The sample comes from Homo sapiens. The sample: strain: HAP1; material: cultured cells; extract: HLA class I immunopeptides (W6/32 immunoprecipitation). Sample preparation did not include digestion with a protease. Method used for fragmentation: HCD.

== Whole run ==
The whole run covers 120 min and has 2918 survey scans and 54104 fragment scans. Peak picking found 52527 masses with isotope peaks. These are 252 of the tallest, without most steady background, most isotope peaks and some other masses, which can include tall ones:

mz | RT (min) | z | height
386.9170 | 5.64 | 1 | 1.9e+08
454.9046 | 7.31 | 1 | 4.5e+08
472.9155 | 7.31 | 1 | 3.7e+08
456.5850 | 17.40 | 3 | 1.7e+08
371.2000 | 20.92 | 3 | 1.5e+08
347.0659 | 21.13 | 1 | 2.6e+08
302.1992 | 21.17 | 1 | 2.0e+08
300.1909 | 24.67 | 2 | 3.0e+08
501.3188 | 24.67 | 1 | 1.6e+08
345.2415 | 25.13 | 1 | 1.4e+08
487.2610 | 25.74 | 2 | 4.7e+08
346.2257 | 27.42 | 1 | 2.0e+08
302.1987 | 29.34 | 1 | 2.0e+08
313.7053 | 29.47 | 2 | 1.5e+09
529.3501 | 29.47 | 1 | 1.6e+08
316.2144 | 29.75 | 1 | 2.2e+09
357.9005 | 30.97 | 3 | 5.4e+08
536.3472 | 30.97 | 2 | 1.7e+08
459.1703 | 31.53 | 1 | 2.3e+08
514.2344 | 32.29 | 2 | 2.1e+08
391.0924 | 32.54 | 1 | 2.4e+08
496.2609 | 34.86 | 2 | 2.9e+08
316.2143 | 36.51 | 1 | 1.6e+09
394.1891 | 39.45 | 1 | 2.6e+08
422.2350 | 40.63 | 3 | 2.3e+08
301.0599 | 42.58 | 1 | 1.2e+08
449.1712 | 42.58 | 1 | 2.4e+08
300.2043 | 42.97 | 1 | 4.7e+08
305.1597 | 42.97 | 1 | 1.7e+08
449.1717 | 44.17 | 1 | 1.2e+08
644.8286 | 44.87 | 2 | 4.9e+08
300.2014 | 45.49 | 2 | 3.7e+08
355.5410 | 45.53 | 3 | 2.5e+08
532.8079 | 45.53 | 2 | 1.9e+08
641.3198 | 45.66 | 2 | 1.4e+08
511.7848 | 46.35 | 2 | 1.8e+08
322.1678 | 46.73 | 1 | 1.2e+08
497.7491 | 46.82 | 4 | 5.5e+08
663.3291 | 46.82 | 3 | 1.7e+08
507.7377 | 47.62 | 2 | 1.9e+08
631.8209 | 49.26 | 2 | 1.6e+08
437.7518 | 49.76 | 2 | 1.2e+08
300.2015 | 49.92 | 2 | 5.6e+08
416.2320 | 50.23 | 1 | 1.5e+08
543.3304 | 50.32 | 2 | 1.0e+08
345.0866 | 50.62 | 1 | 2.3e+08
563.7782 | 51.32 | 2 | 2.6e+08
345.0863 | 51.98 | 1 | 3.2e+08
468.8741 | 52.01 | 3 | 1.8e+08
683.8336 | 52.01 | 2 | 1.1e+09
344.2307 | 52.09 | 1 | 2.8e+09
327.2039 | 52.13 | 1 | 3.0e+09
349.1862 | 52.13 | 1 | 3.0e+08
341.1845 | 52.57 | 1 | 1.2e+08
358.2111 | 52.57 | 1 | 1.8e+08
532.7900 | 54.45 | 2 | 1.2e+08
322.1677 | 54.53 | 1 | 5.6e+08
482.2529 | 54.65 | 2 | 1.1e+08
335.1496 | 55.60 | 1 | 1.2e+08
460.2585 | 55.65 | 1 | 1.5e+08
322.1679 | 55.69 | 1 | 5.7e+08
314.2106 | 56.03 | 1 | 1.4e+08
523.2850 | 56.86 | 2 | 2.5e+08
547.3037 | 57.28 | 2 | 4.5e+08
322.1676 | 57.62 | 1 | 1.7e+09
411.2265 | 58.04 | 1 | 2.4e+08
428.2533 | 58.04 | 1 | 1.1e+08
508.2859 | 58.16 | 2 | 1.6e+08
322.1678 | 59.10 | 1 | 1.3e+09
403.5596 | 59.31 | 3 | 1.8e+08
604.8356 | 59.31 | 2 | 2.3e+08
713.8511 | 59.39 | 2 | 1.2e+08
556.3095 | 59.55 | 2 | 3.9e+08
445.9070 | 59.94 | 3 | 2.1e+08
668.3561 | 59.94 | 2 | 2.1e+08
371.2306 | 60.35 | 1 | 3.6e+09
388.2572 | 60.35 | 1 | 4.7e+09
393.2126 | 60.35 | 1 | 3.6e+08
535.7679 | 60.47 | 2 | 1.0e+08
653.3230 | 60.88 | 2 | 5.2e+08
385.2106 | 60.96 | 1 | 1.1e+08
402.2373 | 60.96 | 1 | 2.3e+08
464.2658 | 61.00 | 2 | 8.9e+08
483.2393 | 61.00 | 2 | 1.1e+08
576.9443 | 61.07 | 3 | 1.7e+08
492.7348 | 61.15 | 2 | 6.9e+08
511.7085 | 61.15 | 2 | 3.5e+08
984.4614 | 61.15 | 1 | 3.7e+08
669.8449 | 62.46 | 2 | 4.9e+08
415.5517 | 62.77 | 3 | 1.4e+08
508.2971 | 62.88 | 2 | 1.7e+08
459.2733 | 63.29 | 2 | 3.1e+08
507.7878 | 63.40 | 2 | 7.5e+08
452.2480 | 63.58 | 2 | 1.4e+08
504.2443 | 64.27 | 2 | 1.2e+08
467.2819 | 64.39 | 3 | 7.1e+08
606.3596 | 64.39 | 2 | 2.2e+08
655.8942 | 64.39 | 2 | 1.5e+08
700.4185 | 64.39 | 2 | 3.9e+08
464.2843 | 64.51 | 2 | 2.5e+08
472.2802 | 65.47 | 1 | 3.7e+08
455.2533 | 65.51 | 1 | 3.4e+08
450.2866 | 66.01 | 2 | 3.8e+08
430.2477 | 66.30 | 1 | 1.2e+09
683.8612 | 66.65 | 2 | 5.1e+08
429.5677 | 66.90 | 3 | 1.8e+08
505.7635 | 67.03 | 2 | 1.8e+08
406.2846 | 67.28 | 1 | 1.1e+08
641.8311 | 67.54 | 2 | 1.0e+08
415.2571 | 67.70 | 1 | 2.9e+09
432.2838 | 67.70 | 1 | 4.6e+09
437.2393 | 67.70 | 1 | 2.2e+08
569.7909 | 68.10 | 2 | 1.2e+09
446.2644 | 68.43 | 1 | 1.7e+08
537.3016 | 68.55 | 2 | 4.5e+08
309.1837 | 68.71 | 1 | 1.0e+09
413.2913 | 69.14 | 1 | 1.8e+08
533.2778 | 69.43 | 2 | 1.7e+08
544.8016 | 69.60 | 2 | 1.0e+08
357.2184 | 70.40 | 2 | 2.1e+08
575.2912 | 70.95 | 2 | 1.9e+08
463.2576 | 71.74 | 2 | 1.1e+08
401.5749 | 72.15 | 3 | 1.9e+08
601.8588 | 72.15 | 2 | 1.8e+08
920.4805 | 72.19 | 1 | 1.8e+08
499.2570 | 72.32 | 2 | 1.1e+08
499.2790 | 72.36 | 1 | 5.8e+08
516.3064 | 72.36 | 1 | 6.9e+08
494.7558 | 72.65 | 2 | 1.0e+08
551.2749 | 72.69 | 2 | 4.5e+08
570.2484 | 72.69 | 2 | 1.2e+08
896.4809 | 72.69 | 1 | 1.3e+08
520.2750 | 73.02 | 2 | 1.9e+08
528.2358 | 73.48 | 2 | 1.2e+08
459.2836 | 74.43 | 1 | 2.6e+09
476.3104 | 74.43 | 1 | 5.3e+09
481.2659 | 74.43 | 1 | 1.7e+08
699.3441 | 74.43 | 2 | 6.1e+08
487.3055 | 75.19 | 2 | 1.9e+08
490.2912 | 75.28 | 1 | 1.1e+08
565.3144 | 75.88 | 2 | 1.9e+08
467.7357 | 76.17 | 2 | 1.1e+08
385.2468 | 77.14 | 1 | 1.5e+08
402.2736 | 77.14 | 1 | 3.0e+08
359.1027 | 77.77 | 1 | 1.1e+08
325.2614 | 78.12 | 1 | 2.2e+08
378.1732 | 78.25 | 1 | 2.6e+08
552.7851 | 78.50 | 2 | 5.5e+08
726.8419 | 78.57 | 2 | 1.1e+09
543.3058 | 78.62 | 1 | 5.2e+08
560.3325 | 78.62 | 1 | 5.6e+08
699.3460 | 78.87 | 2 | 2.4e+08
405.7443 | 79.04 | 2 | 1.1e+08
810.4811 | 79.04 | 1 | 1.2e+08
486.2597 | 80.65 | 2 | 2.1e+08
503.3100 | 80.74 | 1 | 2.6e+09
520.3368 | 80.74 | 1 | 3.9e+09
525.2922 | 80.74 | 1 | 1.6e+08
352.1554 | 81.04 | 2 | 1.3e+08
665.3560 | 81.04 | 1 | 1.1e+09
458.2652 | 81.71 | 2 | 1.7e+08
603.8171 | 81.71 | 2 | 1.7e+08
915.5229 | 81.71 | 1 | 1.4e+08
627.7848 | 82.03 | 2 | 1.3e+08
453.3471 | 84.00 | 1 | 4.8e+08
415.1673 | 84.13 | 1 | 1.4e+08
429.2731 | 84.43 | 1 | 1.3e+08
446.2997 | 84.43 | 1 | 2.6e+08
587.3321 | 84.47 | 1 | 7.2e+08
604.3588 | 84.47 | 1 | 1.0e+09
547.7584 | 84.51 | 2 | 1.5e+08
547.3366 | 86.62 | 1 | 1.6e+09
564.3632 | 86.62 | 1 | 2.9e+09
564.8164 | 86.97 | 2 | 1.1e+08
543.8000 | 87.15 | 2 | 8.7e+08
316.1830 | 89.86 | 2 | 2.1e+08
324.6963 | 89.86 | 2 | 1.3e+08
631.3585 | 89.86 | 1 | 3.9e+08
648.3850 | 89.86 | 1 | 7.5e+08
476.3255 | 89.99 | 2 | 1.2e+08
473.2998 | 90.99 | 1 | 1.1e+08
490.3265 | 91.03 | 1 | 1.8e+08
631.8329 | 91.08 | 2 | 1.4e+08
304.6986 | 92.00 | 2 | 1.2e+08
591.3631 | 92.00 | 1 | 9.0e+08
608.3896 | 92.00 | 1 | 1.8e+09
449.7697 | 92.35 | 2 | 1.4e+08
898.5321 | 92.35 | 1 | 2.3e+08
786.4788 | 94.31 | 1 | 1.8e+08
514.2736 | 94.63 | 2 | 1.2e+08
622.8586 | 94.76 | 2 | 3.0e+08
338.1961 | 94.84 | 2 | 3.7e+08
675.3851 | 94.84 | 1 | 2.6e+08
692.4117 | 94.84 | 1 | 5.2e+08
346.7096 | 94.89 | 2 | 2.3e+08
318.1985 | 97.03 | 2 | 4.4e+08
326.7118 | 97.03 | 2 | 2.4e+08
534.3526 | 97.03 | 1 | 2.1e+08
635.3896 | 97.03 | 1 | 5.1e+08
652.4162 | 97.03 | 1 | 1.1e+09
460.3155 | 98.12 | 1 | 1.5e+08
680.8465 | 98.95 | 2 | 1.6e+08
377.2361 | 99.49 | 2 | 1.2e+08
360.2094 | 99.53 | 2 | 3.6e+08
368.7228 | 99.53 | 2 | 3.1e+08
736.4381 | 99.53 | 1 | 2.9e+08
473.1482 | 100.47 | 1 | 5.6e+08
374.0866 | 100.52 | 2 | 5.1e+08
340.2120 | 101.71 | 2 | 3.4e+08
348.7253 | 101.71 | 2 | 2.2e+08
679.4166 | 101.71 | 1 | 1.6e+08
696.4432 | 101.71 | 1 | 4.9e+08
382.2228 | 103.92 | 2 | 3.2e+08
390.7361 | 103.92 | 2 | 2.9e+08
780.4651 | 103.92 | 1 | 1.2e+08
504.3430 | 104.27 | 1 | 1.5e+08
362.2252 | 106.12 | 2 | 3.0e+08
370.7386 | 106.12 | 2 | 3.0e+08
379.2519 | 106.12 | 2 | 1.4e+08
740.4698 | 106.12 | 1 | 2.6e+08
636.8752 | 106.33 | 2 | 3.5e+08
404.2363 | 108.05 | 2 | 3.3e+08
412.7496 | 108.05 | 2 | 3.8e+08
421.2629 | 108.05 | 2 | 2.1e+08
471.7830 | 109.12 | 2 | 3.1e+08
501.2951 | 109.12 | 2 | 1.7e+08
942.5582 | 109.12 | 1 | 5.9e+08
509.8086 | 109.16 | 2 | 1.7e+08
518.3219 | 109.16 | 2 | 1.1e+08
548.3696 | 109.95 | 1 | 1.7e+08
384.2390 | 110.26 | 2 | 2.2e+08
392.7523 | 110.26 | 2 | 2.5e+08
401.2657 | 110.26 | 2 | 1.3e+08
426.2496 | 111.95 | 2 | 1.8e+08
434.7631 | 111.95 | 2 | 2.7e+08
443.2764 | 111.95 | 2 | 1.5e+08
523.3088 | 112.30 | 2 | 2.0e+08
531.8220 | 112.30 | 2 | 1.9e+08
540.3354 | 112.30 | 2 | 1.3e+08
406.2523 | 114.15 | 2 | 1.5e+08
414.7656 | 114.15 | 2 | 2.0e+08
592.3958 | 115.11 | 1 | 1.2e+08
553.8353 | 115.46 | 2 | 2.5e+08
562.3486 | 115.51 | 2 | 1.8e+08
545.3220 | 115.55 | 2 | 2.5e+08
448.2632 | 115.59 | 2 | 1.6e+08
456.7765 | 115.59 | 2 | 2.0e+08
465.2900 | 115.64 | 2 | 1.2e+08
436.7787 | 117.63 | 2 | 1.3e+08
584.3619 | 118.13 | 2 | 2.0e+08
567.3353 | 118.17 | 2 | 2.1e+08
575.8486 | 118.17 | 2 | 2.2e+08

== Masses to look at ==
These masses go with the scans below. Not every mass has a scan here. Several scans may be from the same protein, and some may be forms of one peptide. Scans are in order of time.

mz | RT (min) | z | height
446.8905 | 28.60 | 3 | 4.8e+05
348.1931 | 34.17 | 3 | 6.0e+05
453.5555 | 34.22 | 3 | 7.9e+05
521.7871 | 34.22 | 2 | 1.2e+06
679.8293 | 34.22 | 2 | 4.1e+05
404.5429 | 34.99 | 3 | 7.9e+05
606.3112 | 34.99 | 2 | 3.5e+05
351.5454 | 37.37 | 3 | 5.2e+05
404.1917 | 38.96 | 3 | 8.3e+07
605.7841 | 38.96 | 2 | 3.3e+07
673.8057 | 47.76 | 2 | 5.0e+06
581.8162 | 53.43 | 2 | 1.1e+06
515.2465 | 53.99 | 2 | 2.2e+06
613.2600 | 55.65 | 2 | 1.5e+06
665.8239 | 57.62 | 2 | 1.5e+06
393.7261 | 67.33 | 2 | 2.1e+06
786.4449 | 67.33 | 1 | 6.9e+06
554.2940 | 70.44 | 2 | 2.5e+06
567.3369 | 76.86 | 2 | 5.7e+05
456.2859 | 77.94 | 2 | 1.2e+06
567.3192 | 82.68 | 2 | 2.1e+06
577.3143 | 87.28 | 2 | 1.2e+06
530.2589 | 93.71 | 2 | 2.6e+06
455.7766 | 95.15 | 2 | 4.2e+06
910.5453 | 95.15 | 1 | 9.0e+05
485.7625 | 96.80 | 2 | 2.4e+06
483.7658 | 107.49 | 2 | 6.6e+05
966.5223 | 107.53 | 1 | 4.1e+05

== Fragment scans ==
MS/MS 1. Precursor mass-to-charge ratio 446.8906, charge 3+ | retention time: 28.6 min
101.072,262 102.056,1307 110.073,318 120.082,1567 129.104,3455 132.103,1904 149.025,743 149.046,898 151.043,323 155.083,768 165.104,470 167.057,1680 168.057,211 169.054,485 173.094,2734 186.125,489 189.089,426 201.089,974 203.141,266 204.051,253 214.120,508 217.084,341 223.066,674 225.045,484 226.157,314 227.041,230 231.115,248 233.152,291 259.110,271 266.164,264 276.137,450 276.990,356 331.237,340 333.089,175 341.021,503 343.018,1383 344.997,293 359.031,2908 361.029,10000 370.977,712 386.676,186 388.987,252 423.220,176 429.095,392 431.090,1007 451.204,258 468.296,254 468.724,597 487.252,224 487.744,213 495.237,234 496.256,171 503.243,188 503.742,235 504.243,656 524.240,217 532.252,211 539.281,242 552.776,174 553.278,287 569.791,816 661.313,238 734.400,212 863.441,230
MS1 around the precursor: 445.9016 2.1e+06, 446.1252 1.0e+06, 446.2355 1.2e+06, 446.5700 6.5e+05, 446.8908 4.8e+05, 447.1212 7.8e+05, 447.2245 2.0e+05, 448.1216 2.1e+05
ID: AEFQEHEHALK
Conf.: 0.99
From: RNA-binding protein 28 (RBM28, Q9NW13)
Annotation:
- Imm-Q, 101.072
- Imm-E, 102.056
- Imm-H, 110.073
- Imm-F, 120.082
- y1-H2O, 129.104
- a2, 173.094
- b2, 201.089
- y3, 331.237
- y7-H2O++, 423.220
- y4, 468.296
- y8-H2O++, 487.252
- y8-NH3++, 487.744
- y8++, 496.256
- y9++, 569.791
- y6, 734.400
- y7, 863.441

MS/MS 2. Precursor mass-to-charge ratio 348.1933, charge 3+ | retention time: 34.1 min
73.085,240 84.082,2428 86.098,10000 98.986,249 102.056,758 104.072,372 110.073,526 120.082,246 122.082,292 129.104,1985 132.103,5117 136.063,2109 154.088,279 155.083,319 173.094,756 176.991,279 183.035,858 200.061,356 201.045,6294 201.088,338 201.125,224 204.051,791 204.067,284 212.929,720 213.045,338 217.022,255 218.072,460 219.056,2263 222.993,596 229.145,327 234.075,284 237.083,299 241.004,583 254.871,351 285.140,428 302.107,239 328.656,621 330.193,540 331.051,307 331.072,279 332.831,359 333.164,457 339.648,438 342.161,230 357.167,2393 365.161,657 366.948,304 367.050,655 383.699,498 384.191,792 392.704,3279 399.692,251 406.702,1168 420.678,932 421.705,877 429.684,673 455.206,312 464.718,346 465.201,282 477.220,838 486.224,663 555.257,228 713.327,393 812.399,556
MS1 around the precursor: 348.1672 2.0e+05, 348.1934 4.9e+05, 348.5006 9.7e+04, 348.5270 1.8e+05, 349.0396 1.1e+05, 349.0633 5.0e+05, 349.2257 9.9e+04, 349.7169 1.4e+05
ID: KESSHSGVVL
Conf.: 0.99
From: Eukaryotic translation initiation factor 4E transporter (EIF4ENIF1, Q9NRA8)
Annotation:
- Imm-K-NH3, 84.082
- Imm-L/I, 86.098
- Imm-E, 102.056
- Imm-H, 110.073
- y1, 132.103
- b3++, 173.094
- b5++, 285.140
- b6++, 328.656
- b7++, 357.167
- b8++, 406.702
- b7, 713.327
- b8, 812.399

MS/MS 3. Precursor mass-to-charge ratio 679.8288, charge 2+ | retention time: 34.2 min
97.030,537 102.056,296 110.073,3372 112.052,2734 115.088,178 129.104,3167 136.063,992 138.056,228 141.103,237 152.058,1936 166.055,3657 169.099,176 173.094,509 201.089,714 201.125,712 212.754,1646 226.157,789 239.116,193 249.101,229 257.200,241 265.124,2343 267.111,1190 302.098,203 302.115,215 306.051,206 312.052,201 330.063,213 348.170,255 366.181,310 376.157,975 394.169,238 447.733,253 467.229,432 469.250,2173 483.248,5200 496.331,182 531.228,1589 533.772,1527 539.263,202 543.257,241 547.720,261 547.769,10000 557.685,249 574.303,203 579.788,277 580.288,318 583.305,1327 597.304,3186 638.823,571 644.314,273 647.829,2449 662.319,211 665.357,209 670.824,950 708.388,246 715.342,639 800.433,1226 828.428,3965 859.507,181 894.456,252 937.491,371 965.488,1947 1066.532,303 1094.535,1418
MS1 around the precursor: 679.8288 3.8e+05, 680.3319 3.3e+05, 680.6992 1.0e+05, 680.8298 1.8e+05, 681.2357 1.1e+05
ID: AEADRTAIHEVM(+15.99)
Conf.: 0.99
From: DNA replication licensing factor MCM7 (MCM7, P33993)
Annotation:
- Imm-E, 102.056
- Imm-H, 110.073
- y1, 166.055
- a2, 173.094
- b2, 201.089
- y2-CH4SO, 201.125
- int. HE-CO, 239.116
- int. HE-H2O, 249.101
- y2, 265.124
- int. HE, 267.111
- int. HEV-H2O, 348.170
- int. HEV, 366.181
- y3-H2O, 376.157
- y3, 394.169
- y4-CH4SO, 467.229
- b9++, 483.248
- y4, 531.228
- b5, 543.257
- b10++, 547.769
- y10++, 579.788
- y10++ M+1, 580.288
- b11++, 597.304
- prec-CH4SO++, 647.829
- prec-H2O++, 670.824
- b7, 715.342
- a8, 800.433
- b8, 828.428
- a9, 937.491
- b9, 965.488
- a10, 1066.532
- b10, 1094.535

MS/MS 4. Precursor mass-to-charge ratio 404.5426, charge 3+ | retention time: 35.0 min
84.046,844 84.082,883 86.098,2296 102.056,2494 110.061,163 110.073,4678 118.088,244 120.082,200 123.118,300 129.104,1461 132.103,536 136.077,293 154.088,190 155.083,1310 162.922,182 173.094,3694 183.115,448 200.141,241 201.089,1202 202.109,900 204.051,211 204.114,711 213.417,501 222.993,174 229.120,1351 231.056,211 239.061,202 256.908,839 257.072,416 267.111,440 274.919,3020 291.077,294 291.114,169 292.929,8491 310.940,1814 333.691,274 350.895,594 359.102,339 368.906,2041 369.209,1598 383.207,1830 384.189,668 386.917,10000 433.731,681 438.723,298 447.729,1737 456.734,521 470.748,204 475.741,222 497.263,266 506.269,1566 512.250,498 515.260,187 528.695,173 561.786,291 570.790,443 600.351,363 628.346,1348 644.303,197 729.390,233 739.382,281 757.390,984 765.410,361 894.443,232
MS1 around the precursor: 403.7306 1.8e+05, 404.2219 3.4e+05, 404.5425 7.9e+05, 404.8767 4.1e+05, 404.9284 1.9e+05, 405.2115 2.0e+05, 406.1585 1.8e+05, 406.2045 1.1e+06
Against scan 3, the neutral mass is about 147.04 Da lighter. Recurring here: scan 3's b2. Shifted by that mass, divided by the ion's charge: that scan's y2 to 118.088 (y1 here), y4 to 384.189 (y3 here), y10++ to 506.269 (y9++ here).
ID: AEADRTAIHEV
Conf.: 0.99
From: DNA replication licensing factor MCM7 (MCM7, P33993)
Annotation:
- Imm-E-H2O, 84.046
- Imm-L/I, 86.098
- Imm-E, 102.056
- Imm-H, 110.073
- y1, 118.088
- a2, 173.094
- b2, 201.089
- y2-H2O, 229.120
- y3, 384.189
- y8++, 470.748
- y9++, 506.269
- y10-H2O++, 561.786
- y10++, 570.790
- b6, 644.303

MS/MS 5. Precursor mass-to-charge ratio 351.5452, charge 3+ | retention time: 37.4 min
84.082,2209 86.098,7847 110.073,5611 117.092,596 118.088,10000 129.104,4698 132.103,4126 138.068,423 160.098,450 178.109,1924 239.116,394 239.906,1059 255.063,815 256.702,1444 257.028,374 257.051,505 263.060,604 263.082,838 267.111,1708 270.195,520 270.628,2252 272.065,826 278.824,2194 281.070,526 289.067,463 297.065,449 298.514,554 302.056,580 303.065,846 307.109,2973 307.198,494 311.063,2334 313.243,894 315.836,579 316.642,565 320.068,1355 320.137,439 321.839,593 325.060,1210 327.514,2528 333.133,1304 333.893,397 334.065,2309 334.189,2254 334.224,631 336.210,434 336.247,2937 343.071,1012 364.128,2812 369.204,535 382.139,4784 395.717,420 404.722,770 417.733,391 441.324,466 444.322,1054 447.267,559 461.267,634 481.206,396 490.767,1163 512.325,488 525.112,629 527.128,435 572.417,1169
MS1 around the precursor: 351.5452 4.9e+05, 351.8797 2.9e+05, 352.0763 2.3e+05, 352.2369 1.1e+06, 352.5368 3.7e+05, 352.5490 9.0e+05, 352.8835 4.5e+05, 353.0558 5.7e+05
ID: HEDVKKALL
Conf.: 0.99
From: DNA replication licensing factor MCM7 (MCM7, P33993)
Annotation:
- Imm-K-NH3, 84.082
- Imm-L/I, 86.098
- Imm-H, 110.073
- y1, 132.103
- a2, 239.116
- b2, 267.111
- y6++, 336.247
- b3-H2O, 364.128
- b6++, 369.204
- b3, 382.139
- b7-H2O++, 395.717
- b7++, 404.722
- int. KKAL, 441.324
- y4, 444.322
- b8++, 461.267
- b4, 481.206
- y5, 572.417

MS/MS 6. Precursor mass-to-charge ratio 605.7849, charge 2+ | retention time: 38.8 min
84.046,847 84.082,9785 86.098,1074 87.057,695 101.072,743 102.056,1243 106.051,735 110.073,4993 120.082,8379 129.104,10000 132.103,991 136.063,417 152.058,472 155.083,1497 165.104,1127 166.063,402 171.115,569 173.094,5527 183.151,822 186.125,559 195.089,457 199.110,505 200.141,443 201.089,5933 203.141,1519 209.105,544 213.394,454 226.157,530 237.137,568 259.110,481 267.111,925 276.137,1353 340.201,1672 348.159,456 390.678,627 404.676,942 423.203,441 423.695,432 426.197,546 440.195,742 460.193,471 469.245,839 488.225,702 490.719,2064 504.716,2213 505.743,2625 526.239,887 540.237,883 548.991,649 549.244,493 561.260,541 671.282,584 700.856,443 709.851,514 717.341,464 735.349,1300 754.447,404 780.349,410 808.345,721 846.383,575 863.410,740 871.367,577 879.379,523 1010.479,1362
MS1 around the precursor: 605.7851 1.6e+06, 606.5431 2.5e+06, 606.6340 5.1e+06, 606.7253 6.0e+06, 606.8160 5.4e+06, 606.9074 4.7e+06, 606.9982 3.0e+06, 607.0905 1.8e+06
Relative to scan 1, the neutral mass is about 128.09 Da lighter. Recurring here: that scan's b2. Shifted by that mass, divided by the ion's charge: scan 1's y3 to 203.141 (y2 here), y4 to 340.201 (y3 here), y7 to 735.349 (y6 here), y9++ to 505.743 (y8++ here).
ID: AEFQEHEHAL
Conf.: 0.99
From: RNA-binding protein 28 (RBM28, Q9NW13)
Annotation:
- Imm-E-H2O, 84.046
- Imm-L/I, 86.098
- Imm-Q, 101.072
- Imm-E, 102.056
- Imm-H, 110.073
- Imm-F, 120.082
- y1, 132.103
- a2, 173.094
- b2, 201.089
- y2, 203.141
- int. HA, 209.105
- int. EH, 267.111
- int. FQ, 276.137
- y3, 340.201
- b3, 348.159
- y7-H2O++, 423.203
- y7-NH3++, 423.695
- y4, 469.245
- b8++, 504.716
- y8++, 505.743
- b9++, 540.237
- y9-H2O++, 561.260
- y6-H2O, 717.341
- y6, 735.349
- y7-NH3, 846.383
- y7, 863.410
- b7, 871.367
- y8, 1010.479

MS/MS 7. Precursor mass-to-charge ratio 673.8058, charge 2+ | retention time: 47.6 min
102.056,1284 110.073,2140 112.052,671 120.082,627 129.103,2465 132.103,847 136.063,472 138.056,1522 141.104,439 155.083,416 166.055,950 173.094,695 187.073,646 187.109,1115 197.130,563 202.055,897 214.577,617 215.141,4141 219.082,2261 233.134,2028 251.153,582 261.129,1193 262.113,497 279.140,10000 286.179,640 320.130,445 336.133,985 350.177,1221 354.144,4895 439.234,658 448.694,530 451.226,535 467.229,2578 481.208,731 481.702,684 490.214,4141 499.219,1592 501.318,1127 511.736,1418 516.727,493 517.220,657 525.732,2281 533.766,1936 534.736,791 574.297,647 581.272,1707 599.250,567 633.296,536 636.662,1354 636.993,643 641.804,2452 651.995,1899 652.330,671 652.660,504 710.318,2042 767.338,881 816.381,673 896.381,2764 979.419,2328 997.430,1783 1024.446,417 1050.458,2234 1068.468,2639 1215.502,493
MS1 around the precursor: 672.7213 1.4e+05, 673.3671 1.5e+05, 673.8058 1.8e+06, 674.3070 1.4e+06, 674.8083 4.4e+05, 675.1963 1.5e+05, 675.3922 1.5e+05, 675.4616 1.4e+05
ID: SEHINEGETAM(+15.99)L
Conf.: 0.99
From: Basigin (BSG, P35613)
Annotation:
- Imm-E, 102.056
- Imm-H, 110.073
- y1, 132.103
- int. TA-H2O, 155.083
- int. TA, 173.094
- int. EG, 187.073
- y2-CH4SO, 215.141
- int. AM(+15.99), 219.082
- int. HI, 251.153
- y2-H2O, 261.129
- y2, 279.140
- y3-CH4SO, 286.179
- int. TAM(+15.99), 320.130
- b3-H2O, 336.133
- y3, 350.177
- b3, 354.144
- a4, 439.234
- b8++, 448.694
- y4, 451.226
- b4, 467.229
- b9-H2O++, 490.214
- b9++, 499.219
- b10-H2O++, 525.732
- b10++, 534.736
- b5, 581.272
- b11-H2O++, 599.250
- prec-CH4SO++, 641.804
- b6, 710.318
- b7, 767.338
- y8-CH4SO, 816.381
- b8, 896.381
- b9-H2O, 979.419
- b9, 997.430
- b10-H2O, 1050.458
- b10, 1068.468
- b11, 1215.502

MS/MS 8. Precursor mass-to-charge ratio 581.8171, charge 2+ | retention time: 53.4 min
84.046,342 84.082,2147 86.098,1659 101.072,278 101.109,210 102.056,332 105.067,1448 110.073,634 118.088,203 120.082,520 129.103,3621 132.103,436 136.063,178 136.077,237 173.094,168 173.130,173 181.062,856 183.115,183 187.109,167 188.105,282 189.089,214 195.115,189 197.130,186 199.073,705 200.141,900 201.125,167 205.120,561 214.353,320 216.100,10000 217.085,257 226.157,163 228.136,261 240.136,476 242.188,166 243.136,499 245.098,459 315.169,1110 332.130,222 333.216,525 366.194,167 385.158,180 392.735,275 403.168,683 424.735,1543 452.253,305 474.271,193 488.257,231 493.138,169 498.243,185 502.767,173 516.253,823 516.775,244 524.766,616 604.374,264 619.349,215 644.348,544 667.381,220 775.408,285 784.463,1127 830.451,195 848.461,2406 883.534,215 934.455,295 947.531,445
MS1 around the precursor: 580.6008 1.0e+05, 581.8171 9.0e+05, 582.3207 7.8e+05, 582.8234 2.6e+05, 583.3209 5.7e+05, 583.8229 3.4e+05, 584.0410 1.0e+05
ID: SQVPM(+15.99)SALKSV
Conf.: 0.99
From: FMR1-interacting protein NUFIP2 (NUFIP2, Q7Z417)
Annotation:
- Imm-Q-NH3, 84.046
- Imm-K-NH3, 84.082
- Imm-L/I, 86.098
- Imm-Q, 101.072
- Imm-K, 101.109
- y1, 118.088
- y2-H2O, 187.109
- a2, 188.105
- int. VP, 197.130
- b2-NH3, 199.073
- int. QV-CO, 200.141
- y2, 205.120
- b2, 216.100
- int. QV, 228.136
- int. LK, 242.188
- int. PM(+15.99), 245.098
- b3, 315.169
- int. PM(+15.99)S, 332.130
- y3, 333.216
- y8-CH4SO++, 392.735
- int. PM(+15.99)SA, 403.168
- y8++, 424.735
- y9++, 474.271
- int. PM(+15.99)SAL, 516.253
- y6, 604.374
- int. PM(+15.99)SALK, 644.348
- y8-CH4SO, 784.463
- y8-H2O, 830.451
- y8, 848.461
- y9-CH4SO, 883.534
- y9, 947.531

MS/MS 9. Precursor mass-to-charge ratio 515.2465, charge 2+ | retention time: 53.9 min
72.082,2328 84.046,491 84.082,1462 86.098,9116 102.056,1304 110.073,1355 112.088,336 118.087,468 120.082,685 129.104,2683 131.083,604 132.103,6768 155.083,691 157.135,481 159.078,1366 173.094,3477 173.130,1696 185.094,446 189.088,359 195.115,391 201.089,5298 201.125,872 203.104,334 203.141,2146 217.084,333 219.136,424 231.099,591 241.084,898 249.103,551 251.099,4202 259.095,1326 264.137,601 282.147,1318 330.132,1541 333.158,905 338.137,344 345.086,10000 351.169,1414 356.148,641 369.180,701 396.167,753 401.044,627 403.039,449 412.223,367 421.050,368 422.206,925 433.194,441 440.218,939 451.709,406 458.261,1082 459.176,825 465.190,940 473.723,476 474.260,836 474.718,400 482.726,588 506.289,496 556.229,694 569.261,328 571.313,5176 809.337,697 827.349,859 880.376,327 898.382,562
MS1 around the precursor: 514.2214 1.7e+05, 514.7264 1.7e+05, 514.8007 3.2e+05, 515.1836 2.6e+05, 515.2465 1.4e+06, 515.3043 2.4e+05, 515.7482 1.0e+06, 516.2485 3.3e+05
ID: AEEEPPSSAL
Conf.: 0.99
From: Ubiquitin carboxyl-terminal hydrolase 35 (USP35, Q9P2H5)
Annotation:
- Imm-E-H2O, 84.046
- Imm-L/I, 86.098
- Imm-E, 102.056
- int. SA-CO, 131.083
- y1, 132.103
- int. SA, 159.078
- a2, 173.094
- int. PS, 185.094
- int. PP, 195.115
- b2, 201.089
- y2, 203.141
- int. EE-CO, 231.099
- int. EE-H2O, 241.084
- int. EE, 259.095
- int. PPS-H2O, 264.137
- int. PPS, 282.147
- b3, 330.132
- int. EEP-H2O, 338.137
- int. EEP, 356.148
- int. PPSS, 369.180
- int. PPSSA, 440.218
- b4, 459.176
- y5, 474.260
- b5, 556.229
- y6, 571.313
- b8-H2O, 809.337
- b8, 827.349
- b9-H2O, 880.376
- b9, 898.382

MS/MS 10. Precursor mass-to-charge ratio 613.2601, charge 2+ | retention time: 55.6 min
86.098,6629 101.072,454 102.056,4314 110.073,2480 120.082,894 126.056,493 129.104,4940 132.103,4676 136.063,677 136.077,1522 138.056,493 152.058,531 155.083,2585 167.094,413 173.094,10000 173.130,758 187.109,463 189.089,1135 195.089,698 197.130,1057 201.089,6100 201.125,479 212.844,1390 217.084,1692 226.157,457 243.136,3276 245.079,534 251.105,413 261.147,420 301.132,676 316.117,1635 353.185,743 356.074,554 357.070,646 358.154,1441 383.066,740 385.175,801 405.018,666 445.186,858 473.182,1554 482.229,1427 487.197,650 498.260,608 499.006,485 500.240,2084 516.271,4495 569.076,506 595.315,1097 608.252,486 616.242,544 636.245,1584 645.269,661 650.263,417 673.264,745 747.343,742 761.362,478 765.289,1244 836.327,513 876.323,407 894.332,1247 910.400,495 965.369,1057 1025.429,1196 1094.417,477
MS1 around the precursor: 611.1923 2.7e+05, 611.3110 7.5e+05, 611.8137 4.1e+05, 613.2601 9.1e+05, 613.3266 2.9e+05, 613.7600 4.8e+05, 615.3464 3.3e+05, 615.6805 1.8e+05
ID: AEDYGHYEEL
Conf.: 0.99
From: Zinc finger CCCH domain-containing protein 4 (ZC3H4, Q9UPT8)
Annotation:
- Imm-L/I, 86.098
- Imm-E, 102.056
- Imm-H, 110.073
- y1, 132.103
- Imm-Y, 136.077
- int. GH-CO, 167.094
- a2, 173.094
- int. GH, 195.089
- b2, 201.089
- int. ED-CO, 217.084
- y2-H2O, 243.136
- int. ED, 245.079
- y2, 261.147
- int. HY, 301.132
- b3, 316.117
- int. YGH, 358.154
- int. DYGH, 473.182
- int. GHYE, 487.197
- a6, 645.269
- b6, 673.264
- y6, 747.343
- b7, 836.327
- y7, 910.400
- b8, 965.369
- y8, 1025.429
- b9, 1094.417

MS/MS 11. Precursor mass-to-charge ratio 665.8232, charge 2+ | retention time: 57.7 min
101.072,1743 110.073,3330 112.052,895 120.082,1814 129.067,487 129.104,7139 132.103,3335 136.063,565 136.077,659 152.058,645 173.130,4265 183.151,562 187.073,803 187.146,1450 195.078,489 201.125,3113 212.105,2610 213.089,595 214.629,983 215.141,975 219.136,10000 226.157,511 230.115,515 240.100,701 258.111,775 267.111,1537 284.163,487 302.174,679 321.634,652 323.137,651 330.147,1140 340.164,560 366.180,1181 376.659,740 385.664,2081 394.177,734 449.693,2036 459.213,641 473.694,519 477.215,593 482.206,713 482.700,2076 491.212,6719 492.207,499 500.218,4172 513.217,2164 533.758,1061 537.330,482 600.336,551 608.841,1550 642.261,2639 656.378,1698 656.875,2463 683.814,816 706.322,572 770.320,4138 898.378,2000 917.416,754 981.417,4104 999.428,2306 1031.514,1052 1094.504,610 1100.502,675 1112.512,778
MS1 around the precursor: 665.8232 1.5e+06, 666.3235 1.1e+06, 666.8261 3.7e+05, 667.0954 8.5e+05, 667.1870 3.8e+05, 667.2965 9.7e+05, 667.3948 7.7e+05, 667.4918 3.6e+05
ID: HEVM(+15.99)EQQTLSI
Conf.: 0.50
Could also be: HEVM(+15.99)EQQTISI (prob. 0.50)
From: DNA replication licensing factor MCM7 (MCM7, P33993) (or a close relative)
Annotation for the first candidate:
- Imm-Q, 101.072
- Imm-H, 110.073
- y1, 132.103
- int. TL-CO, 187.146
- y2-H2O, 201.125
- int. QT-H2O, 212.105
- int. TL, 215.141
- y2, 219.136
- int. QT, 230.115
- int. EQ-H2O, 240.100
- int. EQ, 258.111
- b2, 267.111
- int. TLS-H2O, 284.163
- int. TLS, 302.174
- b5++, 321.634
- b3, 366.180
- b6-H2O++, 376.659
- b6++, 385.664
- b7++, 449.693
- b8-H2O++, 491.212
- b8++, 500.218
- b4, 513.217
- b5, 642.261
- b6-CH4SO, 706.322
- b6, 770.320
- b7, 898.378
- b8-H2O, 981.417
- b8, 999.428
- b9-H2O, 1094.504
- b9, 1112.512

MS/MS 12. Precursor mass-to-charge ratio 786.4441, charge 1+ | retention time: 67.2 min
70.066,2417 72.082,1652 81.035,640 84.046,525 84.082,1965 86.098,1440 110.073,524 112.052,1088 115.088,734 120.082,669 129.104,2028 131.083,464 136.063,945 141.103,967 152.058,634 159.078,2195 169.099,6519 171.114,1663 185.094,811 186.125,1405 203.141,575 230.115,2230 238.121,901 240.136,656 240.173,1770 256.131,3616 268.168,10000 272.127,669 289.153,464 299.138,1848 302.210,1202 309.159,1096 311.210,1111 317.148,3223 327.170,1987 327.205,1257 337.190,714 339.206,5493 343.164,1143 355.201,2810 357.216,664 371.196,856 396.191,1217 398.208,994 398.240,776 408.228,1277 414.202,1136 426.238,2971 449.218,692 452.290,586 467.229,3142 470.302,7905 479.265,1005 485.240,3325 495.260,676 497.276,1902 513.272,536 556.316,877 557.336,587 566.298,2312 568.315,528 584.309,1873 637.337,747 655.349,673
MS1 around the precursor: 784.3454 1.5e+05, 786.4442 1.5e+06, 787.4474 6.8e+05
ID: SAASPAVAL
Conf.: 0.99
From: Ligand of Numb protein X 2 (LNX2, Q8N448)
Annotation:
- Imm-P, 70.066
- Imm-V, 72.082
- Imm-L/I, 86.098
- a2, 131.083
- b2, 159.078
- y2, 203.141
- b3, 230.115
- int. ASP-H2O, 238.121
- int. ASP, 256.131
- int. PAV, 268.168
- a4, 289.153
- b4-H2O, 299.138
- y3, 302.210
- b4, 317.148
- int. AASP, 327.170
- int. PAVA, 339.206
- int. SPAV, 355.201
- b5-H2O, 396.191
- b5, 414.202
- b6-H2O, 467.229
- y5, 470.302
- b6, 485.240
- a7, 556.316
- y6, 557.336
- b7-H2O, 566.298
- b7, 584.309
- b8-H2O, 637.337
- b8, 655.349

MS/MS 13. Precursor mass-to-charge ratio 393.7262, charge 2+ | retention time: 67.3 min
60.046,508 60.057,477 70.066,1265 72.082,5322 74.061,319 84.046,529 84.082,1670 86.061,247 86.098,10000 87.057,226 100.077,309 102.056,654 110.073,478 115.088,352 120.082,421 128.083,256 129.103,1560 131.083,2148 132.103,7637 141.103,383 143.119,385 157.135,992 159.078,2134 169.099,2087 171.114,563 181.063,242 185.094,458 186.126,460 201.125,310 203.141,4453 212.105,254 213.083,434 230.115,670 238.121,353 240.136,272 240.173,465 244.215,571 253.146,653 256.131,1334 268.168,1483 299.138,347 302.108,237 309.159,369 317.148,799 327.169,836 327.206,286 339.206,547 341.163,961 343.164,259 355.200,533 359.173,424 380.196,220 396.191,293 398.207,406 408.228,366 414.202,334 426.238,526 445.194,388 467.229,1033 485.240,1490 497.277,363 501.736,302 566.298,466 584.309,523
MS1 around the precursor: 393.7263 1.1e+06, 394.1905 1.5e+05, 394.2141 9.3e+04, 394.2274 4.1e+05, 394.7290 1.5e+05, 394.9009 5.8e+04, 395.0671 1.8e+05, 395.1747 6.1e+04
The same neutral mass as scan 12, in a different charge state and at about the same time. Shared peaks include scan 12's b2, b3, b4, b5, b6, b7 and y2.
ID: SAASPAVAL
Conf.: 0.99
From: Ligand of Numb protein X 2 (LNX2, Q8N448)
Annotation:
- a1, 60.046
- Imm-P, 70.066
- Imm-V, 72.082
- Imm-L/I, 86.098
- a2, 131.083
- y1, 132.103
- int. PA-CO, 141.103
- int. AV-CO, 143.119
- b2, 159.078
- int. PA, 169.099
- int. AV, 171.114
- int. SP, 185.094
- y2, 203.141
- b3-H2O, 212.105
- b3, 230.115
- int. ASP-H2O, 238.121
- int. ASP, 256.131
- int. PAV, 268.168
- b4-H2O, 299.138
- b4, 317.148
- int. AASP, 327.169
- int. PAVA, 339.206
- int. SPAV, 355.200
- b5-H2O, 396.191
- b5, 414.202
- b6-H2O, 467.229
- b6, 485.240
- b7-H2O, 566.298
- b7, 584.309

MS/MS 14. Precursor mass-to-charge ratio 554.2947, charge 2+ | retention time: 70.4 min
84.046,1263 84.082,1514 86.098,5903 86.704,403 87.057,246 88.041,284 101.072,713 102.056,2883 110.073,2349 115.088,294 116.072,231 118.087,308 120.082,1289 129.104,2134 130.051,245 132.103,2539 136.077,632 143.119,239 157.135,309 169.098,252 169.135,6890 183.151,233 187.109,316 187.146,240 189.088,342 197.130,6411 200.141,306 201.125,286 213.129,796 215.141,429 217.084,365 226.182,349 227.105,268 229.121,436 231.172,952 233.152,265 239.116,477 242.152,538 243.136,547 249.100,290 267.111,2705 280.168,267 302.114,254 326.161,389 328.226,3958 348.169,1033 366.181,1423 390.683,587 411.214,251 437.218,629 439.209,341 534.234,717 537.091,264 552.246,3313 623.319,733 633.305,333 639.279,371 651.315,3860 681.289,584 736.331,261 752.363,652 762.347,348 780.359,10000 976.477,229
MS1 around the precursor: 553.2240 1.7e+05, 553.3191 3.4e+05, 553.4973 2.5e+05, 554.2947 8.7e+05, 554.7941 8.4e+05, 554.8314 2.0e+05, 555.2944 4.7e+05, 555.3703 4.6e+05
ID: HEVADVEPVL
Conf.: 0.99
From: Tubulin-specific chaperone D (TBCD, Q9BTW9)
Annotation:
- Imm-E-H2O, 84.046
- Imm-L/I, 86.098
- Imm-D, 88.041
- Imm-E, 102.056
- Imm-H, 110.073
- y1, 132.103
- int. PV-CO, 169.135
- int. PV, 197.130
- int. EV-CO, 201.125
- int. EP, 227.105
- int. EV, 229.121
- y2, 231.172
- a2, 239.116
- b2-H2O, 249.100
- b2, 267.111
- b6++, 326.161
- y3, 328.226
- b3-H2O, 348.169
- b3, 366.181
- b7++, 390.683
- b4, 437.218
- b8++, 439.209
- b5-H2O, 534.234
- b5, 552.246
- a6, 623.319
- b6-H2O, 633.305
- b6, 651.315
- a7, 752.363
- b7-H2O, 762.347
- b7, 780.359
- b9, 976.477

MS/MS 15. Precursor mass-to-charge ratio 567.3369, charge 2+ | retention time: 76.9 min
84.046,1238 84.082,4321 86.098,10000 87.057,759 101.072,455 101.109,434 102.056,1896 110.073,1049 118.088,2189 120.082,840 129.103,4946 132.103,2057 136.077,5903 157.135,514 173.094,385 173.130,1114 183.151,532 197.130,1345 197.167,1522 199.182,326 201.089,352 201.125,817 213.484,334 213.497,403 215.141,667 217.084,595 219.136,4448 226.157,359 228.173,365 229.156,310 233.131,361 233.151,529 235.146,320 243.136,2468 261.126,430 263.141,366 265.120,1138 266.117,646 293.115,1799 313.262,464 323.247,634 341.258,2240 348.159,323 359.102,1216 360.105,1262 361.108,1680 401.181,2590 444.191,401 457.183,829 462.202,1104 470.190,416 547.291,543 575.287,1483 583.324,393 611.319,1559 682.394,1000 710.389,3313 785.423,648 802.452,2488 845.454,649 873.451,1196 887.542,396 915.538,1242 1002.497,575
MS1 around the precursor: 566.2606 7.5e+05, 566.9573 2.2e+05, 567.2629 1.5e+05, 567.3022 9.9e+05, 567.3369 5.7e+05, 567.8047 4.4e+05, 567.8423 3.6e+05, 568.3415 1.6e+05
ID: KVLPYSNITV
Conf.: 0.99
From: Msx2-interacting protein (SPEN, Q96T58)
Annotation:
- Imm-K-NH3, 84.082
- Imm-L/I, 86.098
- Imm-N, 87.057
- a1, 101.109
- y1, 118.088
- Imm-Y, 136.077
- y2-H2O, 201.125
- y2, 219.136
- b2, 228.173
- a3, 313.262
- b3-H2O, 323.247
- b3, 341.258
- int. PYS, 348.159
- int. PYSN, 462.202
- int. PYSNI, 575.287
- b7-NH3, 785.423
- b7, 802.452
- a8, 887.542
- b8, 915.538

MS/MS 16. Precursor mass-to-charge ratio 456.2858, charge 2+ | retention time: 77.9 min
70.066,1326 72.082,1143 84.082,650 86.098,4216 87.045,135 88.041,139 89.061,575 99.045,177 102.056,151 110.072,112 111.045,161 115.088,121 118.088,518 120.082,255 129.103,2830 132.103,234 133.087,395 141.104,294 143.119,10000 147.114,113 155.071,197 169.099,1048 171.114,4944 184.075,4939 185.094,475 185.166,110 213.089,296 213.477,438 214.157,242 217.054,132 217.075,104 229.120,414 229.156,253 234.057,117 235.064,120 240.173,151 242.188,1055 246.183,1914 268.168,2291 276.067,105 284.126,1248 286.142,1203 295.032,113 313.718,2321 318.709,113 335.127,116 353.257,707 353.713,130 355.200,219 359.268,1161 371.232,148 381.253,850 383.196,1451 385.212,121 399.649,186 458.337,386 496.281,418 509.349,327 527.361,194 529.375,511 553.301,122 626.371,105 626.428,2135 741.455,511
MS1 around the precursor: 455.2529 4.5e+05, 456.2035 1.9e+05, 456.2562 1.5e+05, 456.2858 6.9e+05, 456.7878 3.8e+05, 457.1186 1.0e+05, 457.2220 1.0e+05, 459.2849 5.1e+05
ID: GLDPAVIKV
Conf.: 0.99
From: Heat shock 70 kDa protein 12A (HSPA12A, O43301)
Annotation:
- Imm-P, 70.066
- Imm-V, 72.082
- Imm-K-NH3, 84.082
- Imm-L/I, 86.098
- Imm-D, 88.041
- y1, 118.088
- int. PA-CO, 141.104
- a2, 143.119
- int. PA, 169.099
- b2, 171.114
- int. DP-CO, 185.094
- int. DP, 213.089
- int. LD, 229.120
- y2-NH3, 229.156
- int. IK, 242.188
- y2, 246.183
- int. PAV, 268.168
- int. DPA, 284.126
- b3, 286.142
- y6++, 313.718
- a4, 355.200
- y3, 359.268
- y7++, 371.232
- int. PAVI, 381.253
- b4, 383.196
- y4, 458.337
- int. PAVIK, 509.349
- y5, 529.375
- b6, 553.301
- y6, 626.428
- y7, 741.455

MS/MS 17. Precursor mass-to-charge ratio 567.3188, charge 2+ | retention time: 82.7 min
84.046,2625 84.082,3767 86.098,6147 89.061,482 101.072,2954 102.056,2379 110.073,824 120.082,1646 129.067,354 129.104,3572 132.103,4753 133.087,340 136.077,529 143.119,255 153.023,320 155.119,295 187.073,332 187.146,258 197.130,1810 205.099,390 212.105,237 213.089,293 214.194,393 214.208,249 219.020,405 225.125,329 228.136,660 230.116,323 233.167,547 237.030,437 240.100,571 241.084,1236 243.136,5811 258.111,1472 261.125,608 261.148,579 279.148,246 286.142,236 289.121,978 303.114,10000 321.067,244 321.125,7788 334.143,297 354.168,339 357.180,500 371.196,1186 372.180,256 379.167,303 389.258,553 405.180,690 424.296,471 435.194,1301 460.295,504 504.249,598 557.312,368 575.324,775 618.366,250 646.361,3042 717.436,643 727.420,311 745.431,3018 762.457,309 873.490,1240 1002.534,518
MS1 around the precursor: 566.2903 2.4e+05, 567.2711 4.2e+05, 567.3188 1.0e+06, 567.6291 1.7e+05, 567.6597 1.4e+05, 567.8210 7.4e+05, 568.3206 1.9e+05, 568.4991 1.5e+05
ID: KLFADAVQEL
Conf.: 0.99
From: DNA replication licensing factor MCM7 (MCM7, P33993)
Annotation:
- Imm-E-H2O, 84.046
- Imm-K-NH3, 84.082
- Imm-L/I, 86.098
- Imm-Q, 101.072
- Imm-E, 102.056
- Imm-F, 120.082
- y1, 132.103
- a2, 214.194
- y2-H2O, 243.136
- int. ADA, 258.111
- y2, 261.148
- int. DAV, 286.142
- int. FAD, 334.143
- int. VQE, 357.180
- y3-H2O, 371.196
- y3-NH3, 372.180
- b3, 389.258
- int. FADA, 405.180
- b4, 460.295
- b5-H2O, 557.312
- b5, 575.324
- a6, 618.366
- b6, 646.361
- a7, 717.436
- b7-H2O, 727.420
- b7, 745.431
- b8, 873.490
- b9, 1002.534

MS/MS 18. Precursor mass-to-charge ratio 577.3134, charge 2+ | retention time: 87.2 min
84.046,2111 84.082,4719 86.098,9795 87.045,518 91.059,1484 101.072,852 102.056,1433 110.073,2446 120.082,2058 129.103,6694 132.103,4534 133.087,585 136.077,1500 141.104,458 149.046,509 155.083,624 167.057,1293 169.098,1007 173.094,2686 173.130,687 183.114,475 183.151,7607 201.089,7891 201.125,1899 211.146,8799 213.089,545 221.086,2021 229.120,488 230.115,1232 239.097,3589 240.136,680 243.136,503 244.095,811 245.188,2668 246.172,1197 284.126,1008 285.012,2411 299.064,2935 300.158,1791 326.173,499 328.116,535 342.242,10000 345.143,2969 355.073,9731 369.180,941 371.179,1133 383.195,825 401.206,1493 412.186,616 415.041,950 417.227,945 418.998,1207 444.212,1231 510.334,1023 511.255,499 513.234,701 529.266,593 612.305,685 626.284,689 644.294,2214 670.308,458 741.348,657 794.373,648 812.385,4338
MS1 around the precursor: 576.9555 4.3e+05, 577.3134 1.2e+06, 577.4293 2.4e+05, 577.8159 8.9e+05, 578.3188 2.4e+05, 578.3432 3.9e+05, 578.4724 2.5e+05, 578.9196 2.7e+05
ID: AEVTQDPAPLL
Conf.: 0.99
From: Polycomb group protein ASXL1 (ASXL1, Q8IXJ9)
Annotation:
- Imm-E-H2O, 84.046
- Imm-L/I, 86.098
- Imm-Q, 101.072
- Imm-E, 102.056
- y1, 132.103
- a2, 173.094
- b2, 201.089
- y2, 245.188
- int. DPA, 284.126
- b3, 300.158
- y3, 342.242
- int. TQD, 345.143
- b4-H2O, 383.195
- b4, 401.206
- int. QDPA, 412.186
- int. VTQD, 444.212
- y5, 510.334
- b5-H2O, 511.255
- b5, 529.266
- b6-H2O, 626.284
- b6, 644.294
- b7, 741.348
- b8-H2O, 794.373
- b8, 812.385

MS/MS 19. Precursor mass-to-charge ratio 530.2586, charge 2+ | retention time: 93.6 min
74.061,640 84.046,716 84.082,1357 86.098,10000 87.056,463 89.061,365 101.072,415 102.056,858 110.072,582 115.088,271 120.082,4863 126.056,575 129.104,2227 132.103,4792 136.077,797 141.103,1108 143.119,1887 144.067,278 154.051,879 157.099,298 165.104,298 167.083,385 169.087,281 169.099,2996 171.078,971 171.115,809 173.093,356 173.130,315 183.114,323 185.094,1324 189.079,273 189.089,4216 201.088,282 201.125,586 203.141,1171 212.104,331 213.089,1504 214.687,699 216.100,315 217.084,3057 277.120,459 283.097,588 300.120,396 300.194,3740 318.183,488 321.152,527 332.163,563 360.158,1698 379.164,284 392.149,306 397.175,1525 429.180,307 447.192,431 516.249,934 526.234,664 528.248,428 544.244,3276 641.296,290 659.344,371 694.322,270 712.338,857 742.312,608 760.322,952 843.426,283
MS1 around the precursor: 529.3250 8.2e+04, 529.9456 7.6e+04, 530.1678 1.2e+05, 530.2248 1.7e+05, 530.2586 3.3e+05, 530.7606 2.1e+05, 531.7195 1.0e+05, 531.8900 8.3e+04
ID: SEPSPDFPAL
Conf.: 0.99
From: Phosphatidylinositol 3-kinase regulatory subunit beta (PIK3R2, O00459)
Annotation:
- Imm-E-H2O, 84.046
- Imm-L/I, 86.098
- Imm-E, 102.056
- Imm-F, 120.082
- y1, 132.103
- int. PA-CO, 141.103
- int. PS-CO, 157.099
- int. PS-H2O, 167.083
- int. PA, 169.099
- int. PS, 185.094
- a2, 189.089
- y2, 203.141
- int. PD, 213.089
- b2, 217.084
- int. SPD, 300.120
- y3, 300.194
- int. PDF, 360.158
- int. PSPD, 397.175
- int. SPDF, 447.192
- int. PDFPA, 528.248
- int. PSPDF, 544.244
- int. PSPDFP, 641.296
- y6, 659.344
- b7-H2O, 742.312
- b7, 760.322
- y8, 843.426

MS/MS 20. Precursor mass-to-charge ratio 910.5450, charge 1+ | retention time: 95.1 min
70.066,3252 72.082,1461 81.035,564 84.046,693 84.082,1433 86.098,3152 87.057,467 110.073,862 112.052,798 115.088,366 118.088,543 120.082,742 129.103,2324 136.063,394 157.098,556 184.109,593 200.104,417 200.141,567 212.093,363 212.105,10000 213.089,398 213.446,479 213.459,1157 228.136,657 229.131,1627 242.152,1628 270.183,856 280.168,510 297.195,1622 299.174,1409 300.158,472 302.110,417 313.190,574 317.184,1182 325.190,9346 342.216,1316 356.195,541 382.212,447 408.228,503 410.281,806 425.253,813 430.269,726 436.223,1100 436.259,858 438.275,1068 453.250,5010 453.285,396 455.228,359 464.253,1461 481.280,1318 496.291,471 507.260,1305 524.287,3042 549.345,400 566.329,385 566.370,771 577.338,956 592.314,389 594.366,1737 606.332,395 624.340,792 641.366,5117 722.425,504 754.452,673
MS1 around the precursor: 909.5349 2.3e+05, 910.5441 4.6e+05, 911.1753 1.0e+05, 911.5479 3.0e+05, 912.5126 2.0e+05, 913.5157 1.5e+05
ID: GVLPNIQAV
Conf.: 0.99
From: Histone H2A type 1-D (H2AC7, P20671) (or a close relative)
Annotation:
- Imm-P, 70.066
- Imm-V, 72.082
- Imm-Q-NH3, 84.046
- Imm-L/I, 86.098
- Imm-N, 87.057
- y1, 118.088
- a2, 129.103
- b2, 157.098
- b3, 270.183
- y3-H2O, 299.174
- int. IQA, 313.190
- y3, 317.184
- int. LPN, 325.190
- int. NIQ, 356.195
- y4, 430.269
- int. LPNI, 438.275
- int. PNIQ, 453.250
- a5, 453.285
- b5-NH3, 464.253
- b5, 481.280
- int. PNIQA, 524.287
- a6, 566.370
- b6-NH3, 577.338
- b6, 594.366
- y6-NH3, 624.340
- y6, 641.366
- b7, 722.425
- y7, 754.452

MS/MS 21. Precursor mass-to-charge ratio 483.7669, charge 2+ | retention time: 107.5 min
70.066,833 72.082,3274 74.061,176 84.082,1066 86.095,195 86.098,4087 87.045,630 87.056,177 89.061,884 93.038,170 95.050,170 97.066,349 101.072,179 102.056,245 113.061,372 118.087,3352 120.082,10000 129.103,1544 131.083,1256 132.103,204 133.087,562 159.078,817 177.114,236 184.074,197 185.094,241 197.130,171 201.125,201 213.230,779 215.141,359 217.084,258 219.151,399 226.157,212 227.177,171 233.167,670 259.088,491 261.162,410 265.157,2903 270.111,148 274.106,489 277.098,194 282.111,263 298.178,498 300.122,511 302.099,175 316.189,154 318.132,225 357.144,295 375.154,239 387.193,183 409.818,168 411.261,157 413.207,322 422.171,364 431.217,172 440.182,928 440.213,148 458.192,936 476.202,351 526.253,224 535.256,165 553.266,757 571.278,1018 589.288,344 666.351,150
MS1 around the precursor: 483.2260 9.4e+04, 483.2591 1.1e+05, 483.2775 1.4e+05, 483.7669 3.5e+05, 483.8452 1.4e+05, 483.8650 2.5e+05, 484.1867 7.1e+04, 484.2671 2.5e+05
ID: SADTTILFV
Conf.: 0.99
From: Translocon-associated protein subunit alpha (SSR1, P43307)
Annotation:
- Imm-V, 72.082
- Imm-T, 74.061
- Imm-L/I, 86.098
- y1, 118.087
- Imm-F, 120.082
- a2, 131.083
- b2, 159.078
- int. TI-H2O, 197.130
- int. TI, 215.141
- int. DT, 217.084
- int. IL, 227.177
- int. LF-CO, 233.167
- int. LF, 261.162
- y2, 265.157
- b3, 274.106
- int. TTI-H2O, 298.178
- int. DTT-H2O, 300.122
- int. TTI, 316.189
- int. DTT, 318.132
- b4-H2O, 357.144
- b4, 375.154
- int. DTTI, 431.217
- b5-H2O, 458.192
- b5, 476.202
- b6-H2O, 571.278
- b6, 589.288

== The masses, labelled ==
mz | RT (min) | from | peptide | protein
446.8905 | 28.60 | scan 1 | AEFQEHEHALK | RBM28
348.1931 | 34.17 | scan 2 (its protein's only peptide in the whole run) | KESSHSGVVL | EIF4ENIF1 (rests on one peptide)
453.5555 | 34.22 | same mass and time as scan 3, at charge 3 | AEADRTAIHEVM(+15.99) | MCM7
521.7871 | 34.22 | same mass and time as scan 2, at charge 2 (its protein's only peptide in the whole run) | KESSHSGVVL | EIF4ENIF1 (rests on one peptide)
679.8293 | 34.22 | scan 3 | AEADRTAIHEVM(+15.99) | MCM7
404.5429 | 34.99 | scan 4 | AEADRTAIHEV | MCM7
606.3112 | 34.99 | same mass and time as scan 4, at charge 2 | AEADRTAIHEV | MCM7
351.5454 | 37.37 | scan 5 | HEDVKKALL | MCM7
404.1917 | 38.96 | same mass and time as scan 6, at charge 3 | AEFQEHEHAL | RBM28
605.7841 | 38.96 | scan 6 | AEFQEHEHAL | RBM28
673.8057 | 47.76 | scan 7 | SEHINEGETAM(+15.99)L | BSG
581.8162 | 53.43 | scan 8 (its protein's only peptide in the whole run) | SQVPM(+15.99)SALKSV | NUFIP2 (rests on one peptide)
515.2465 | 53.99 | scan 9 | AEEEPPSSAL | USP35
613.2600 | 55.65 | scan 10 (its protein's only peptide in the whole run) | AEDYGHYEEL | ZC3H4 (rests on one peptide)
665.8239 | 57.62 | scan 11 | HEVM(+15.99)EQQTLSI (I or L uncertain) | MCM7 (or a close relative)
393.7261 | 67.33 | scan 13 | SAASPAVAL | LNX2
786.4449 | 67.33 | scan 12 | SAASPAVAL | LNX2
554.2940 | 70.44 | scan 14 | HEVADVEPVL | TBCD
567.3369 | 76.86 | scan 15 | KVLPYSNITV | SPEN
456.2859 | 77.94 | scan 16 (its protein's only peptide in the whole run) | GLDPAVIKV | HSPA12A (rests on one peptide)
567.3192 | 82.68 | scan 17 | KLFADAVQEL | MCM7
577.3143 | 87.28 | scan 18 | AEVTQDPAPLL | ASXL1
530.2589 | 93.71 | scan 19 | SEPSPDFPAL | PIK3R2
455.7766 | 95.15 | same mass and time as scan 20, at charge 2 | GVLPNIQAV | H2AC7 (or a close relative)
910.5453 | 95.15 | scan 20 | GVLPNIQAV | H2AC7 (or a close relative)
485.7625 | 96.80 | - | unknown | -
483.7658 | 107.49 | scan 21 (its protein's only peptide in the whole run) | SADTTILFV | SSR1 (rests on one peptide)
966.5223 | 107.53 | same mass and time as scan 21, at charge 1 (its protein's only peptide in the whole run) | SADTTILFV | SSR1 (rests on one peptide)

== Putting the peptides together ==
- Scans 1 and 6: 2 peptides of RNA-binding protein 28 (RBM28, Q9NW13). These scans cover residues 545-555 of its 759 residues.
- Scans 3, 4, 5, 11 and 17: 5 peptides of DNA replication licensing factor MCM7 (MCM7, P33993). These scans cover residues 75-84, 347-355 and 451-469 of its 719 residues. 1 of the peptides could also come from a close relative.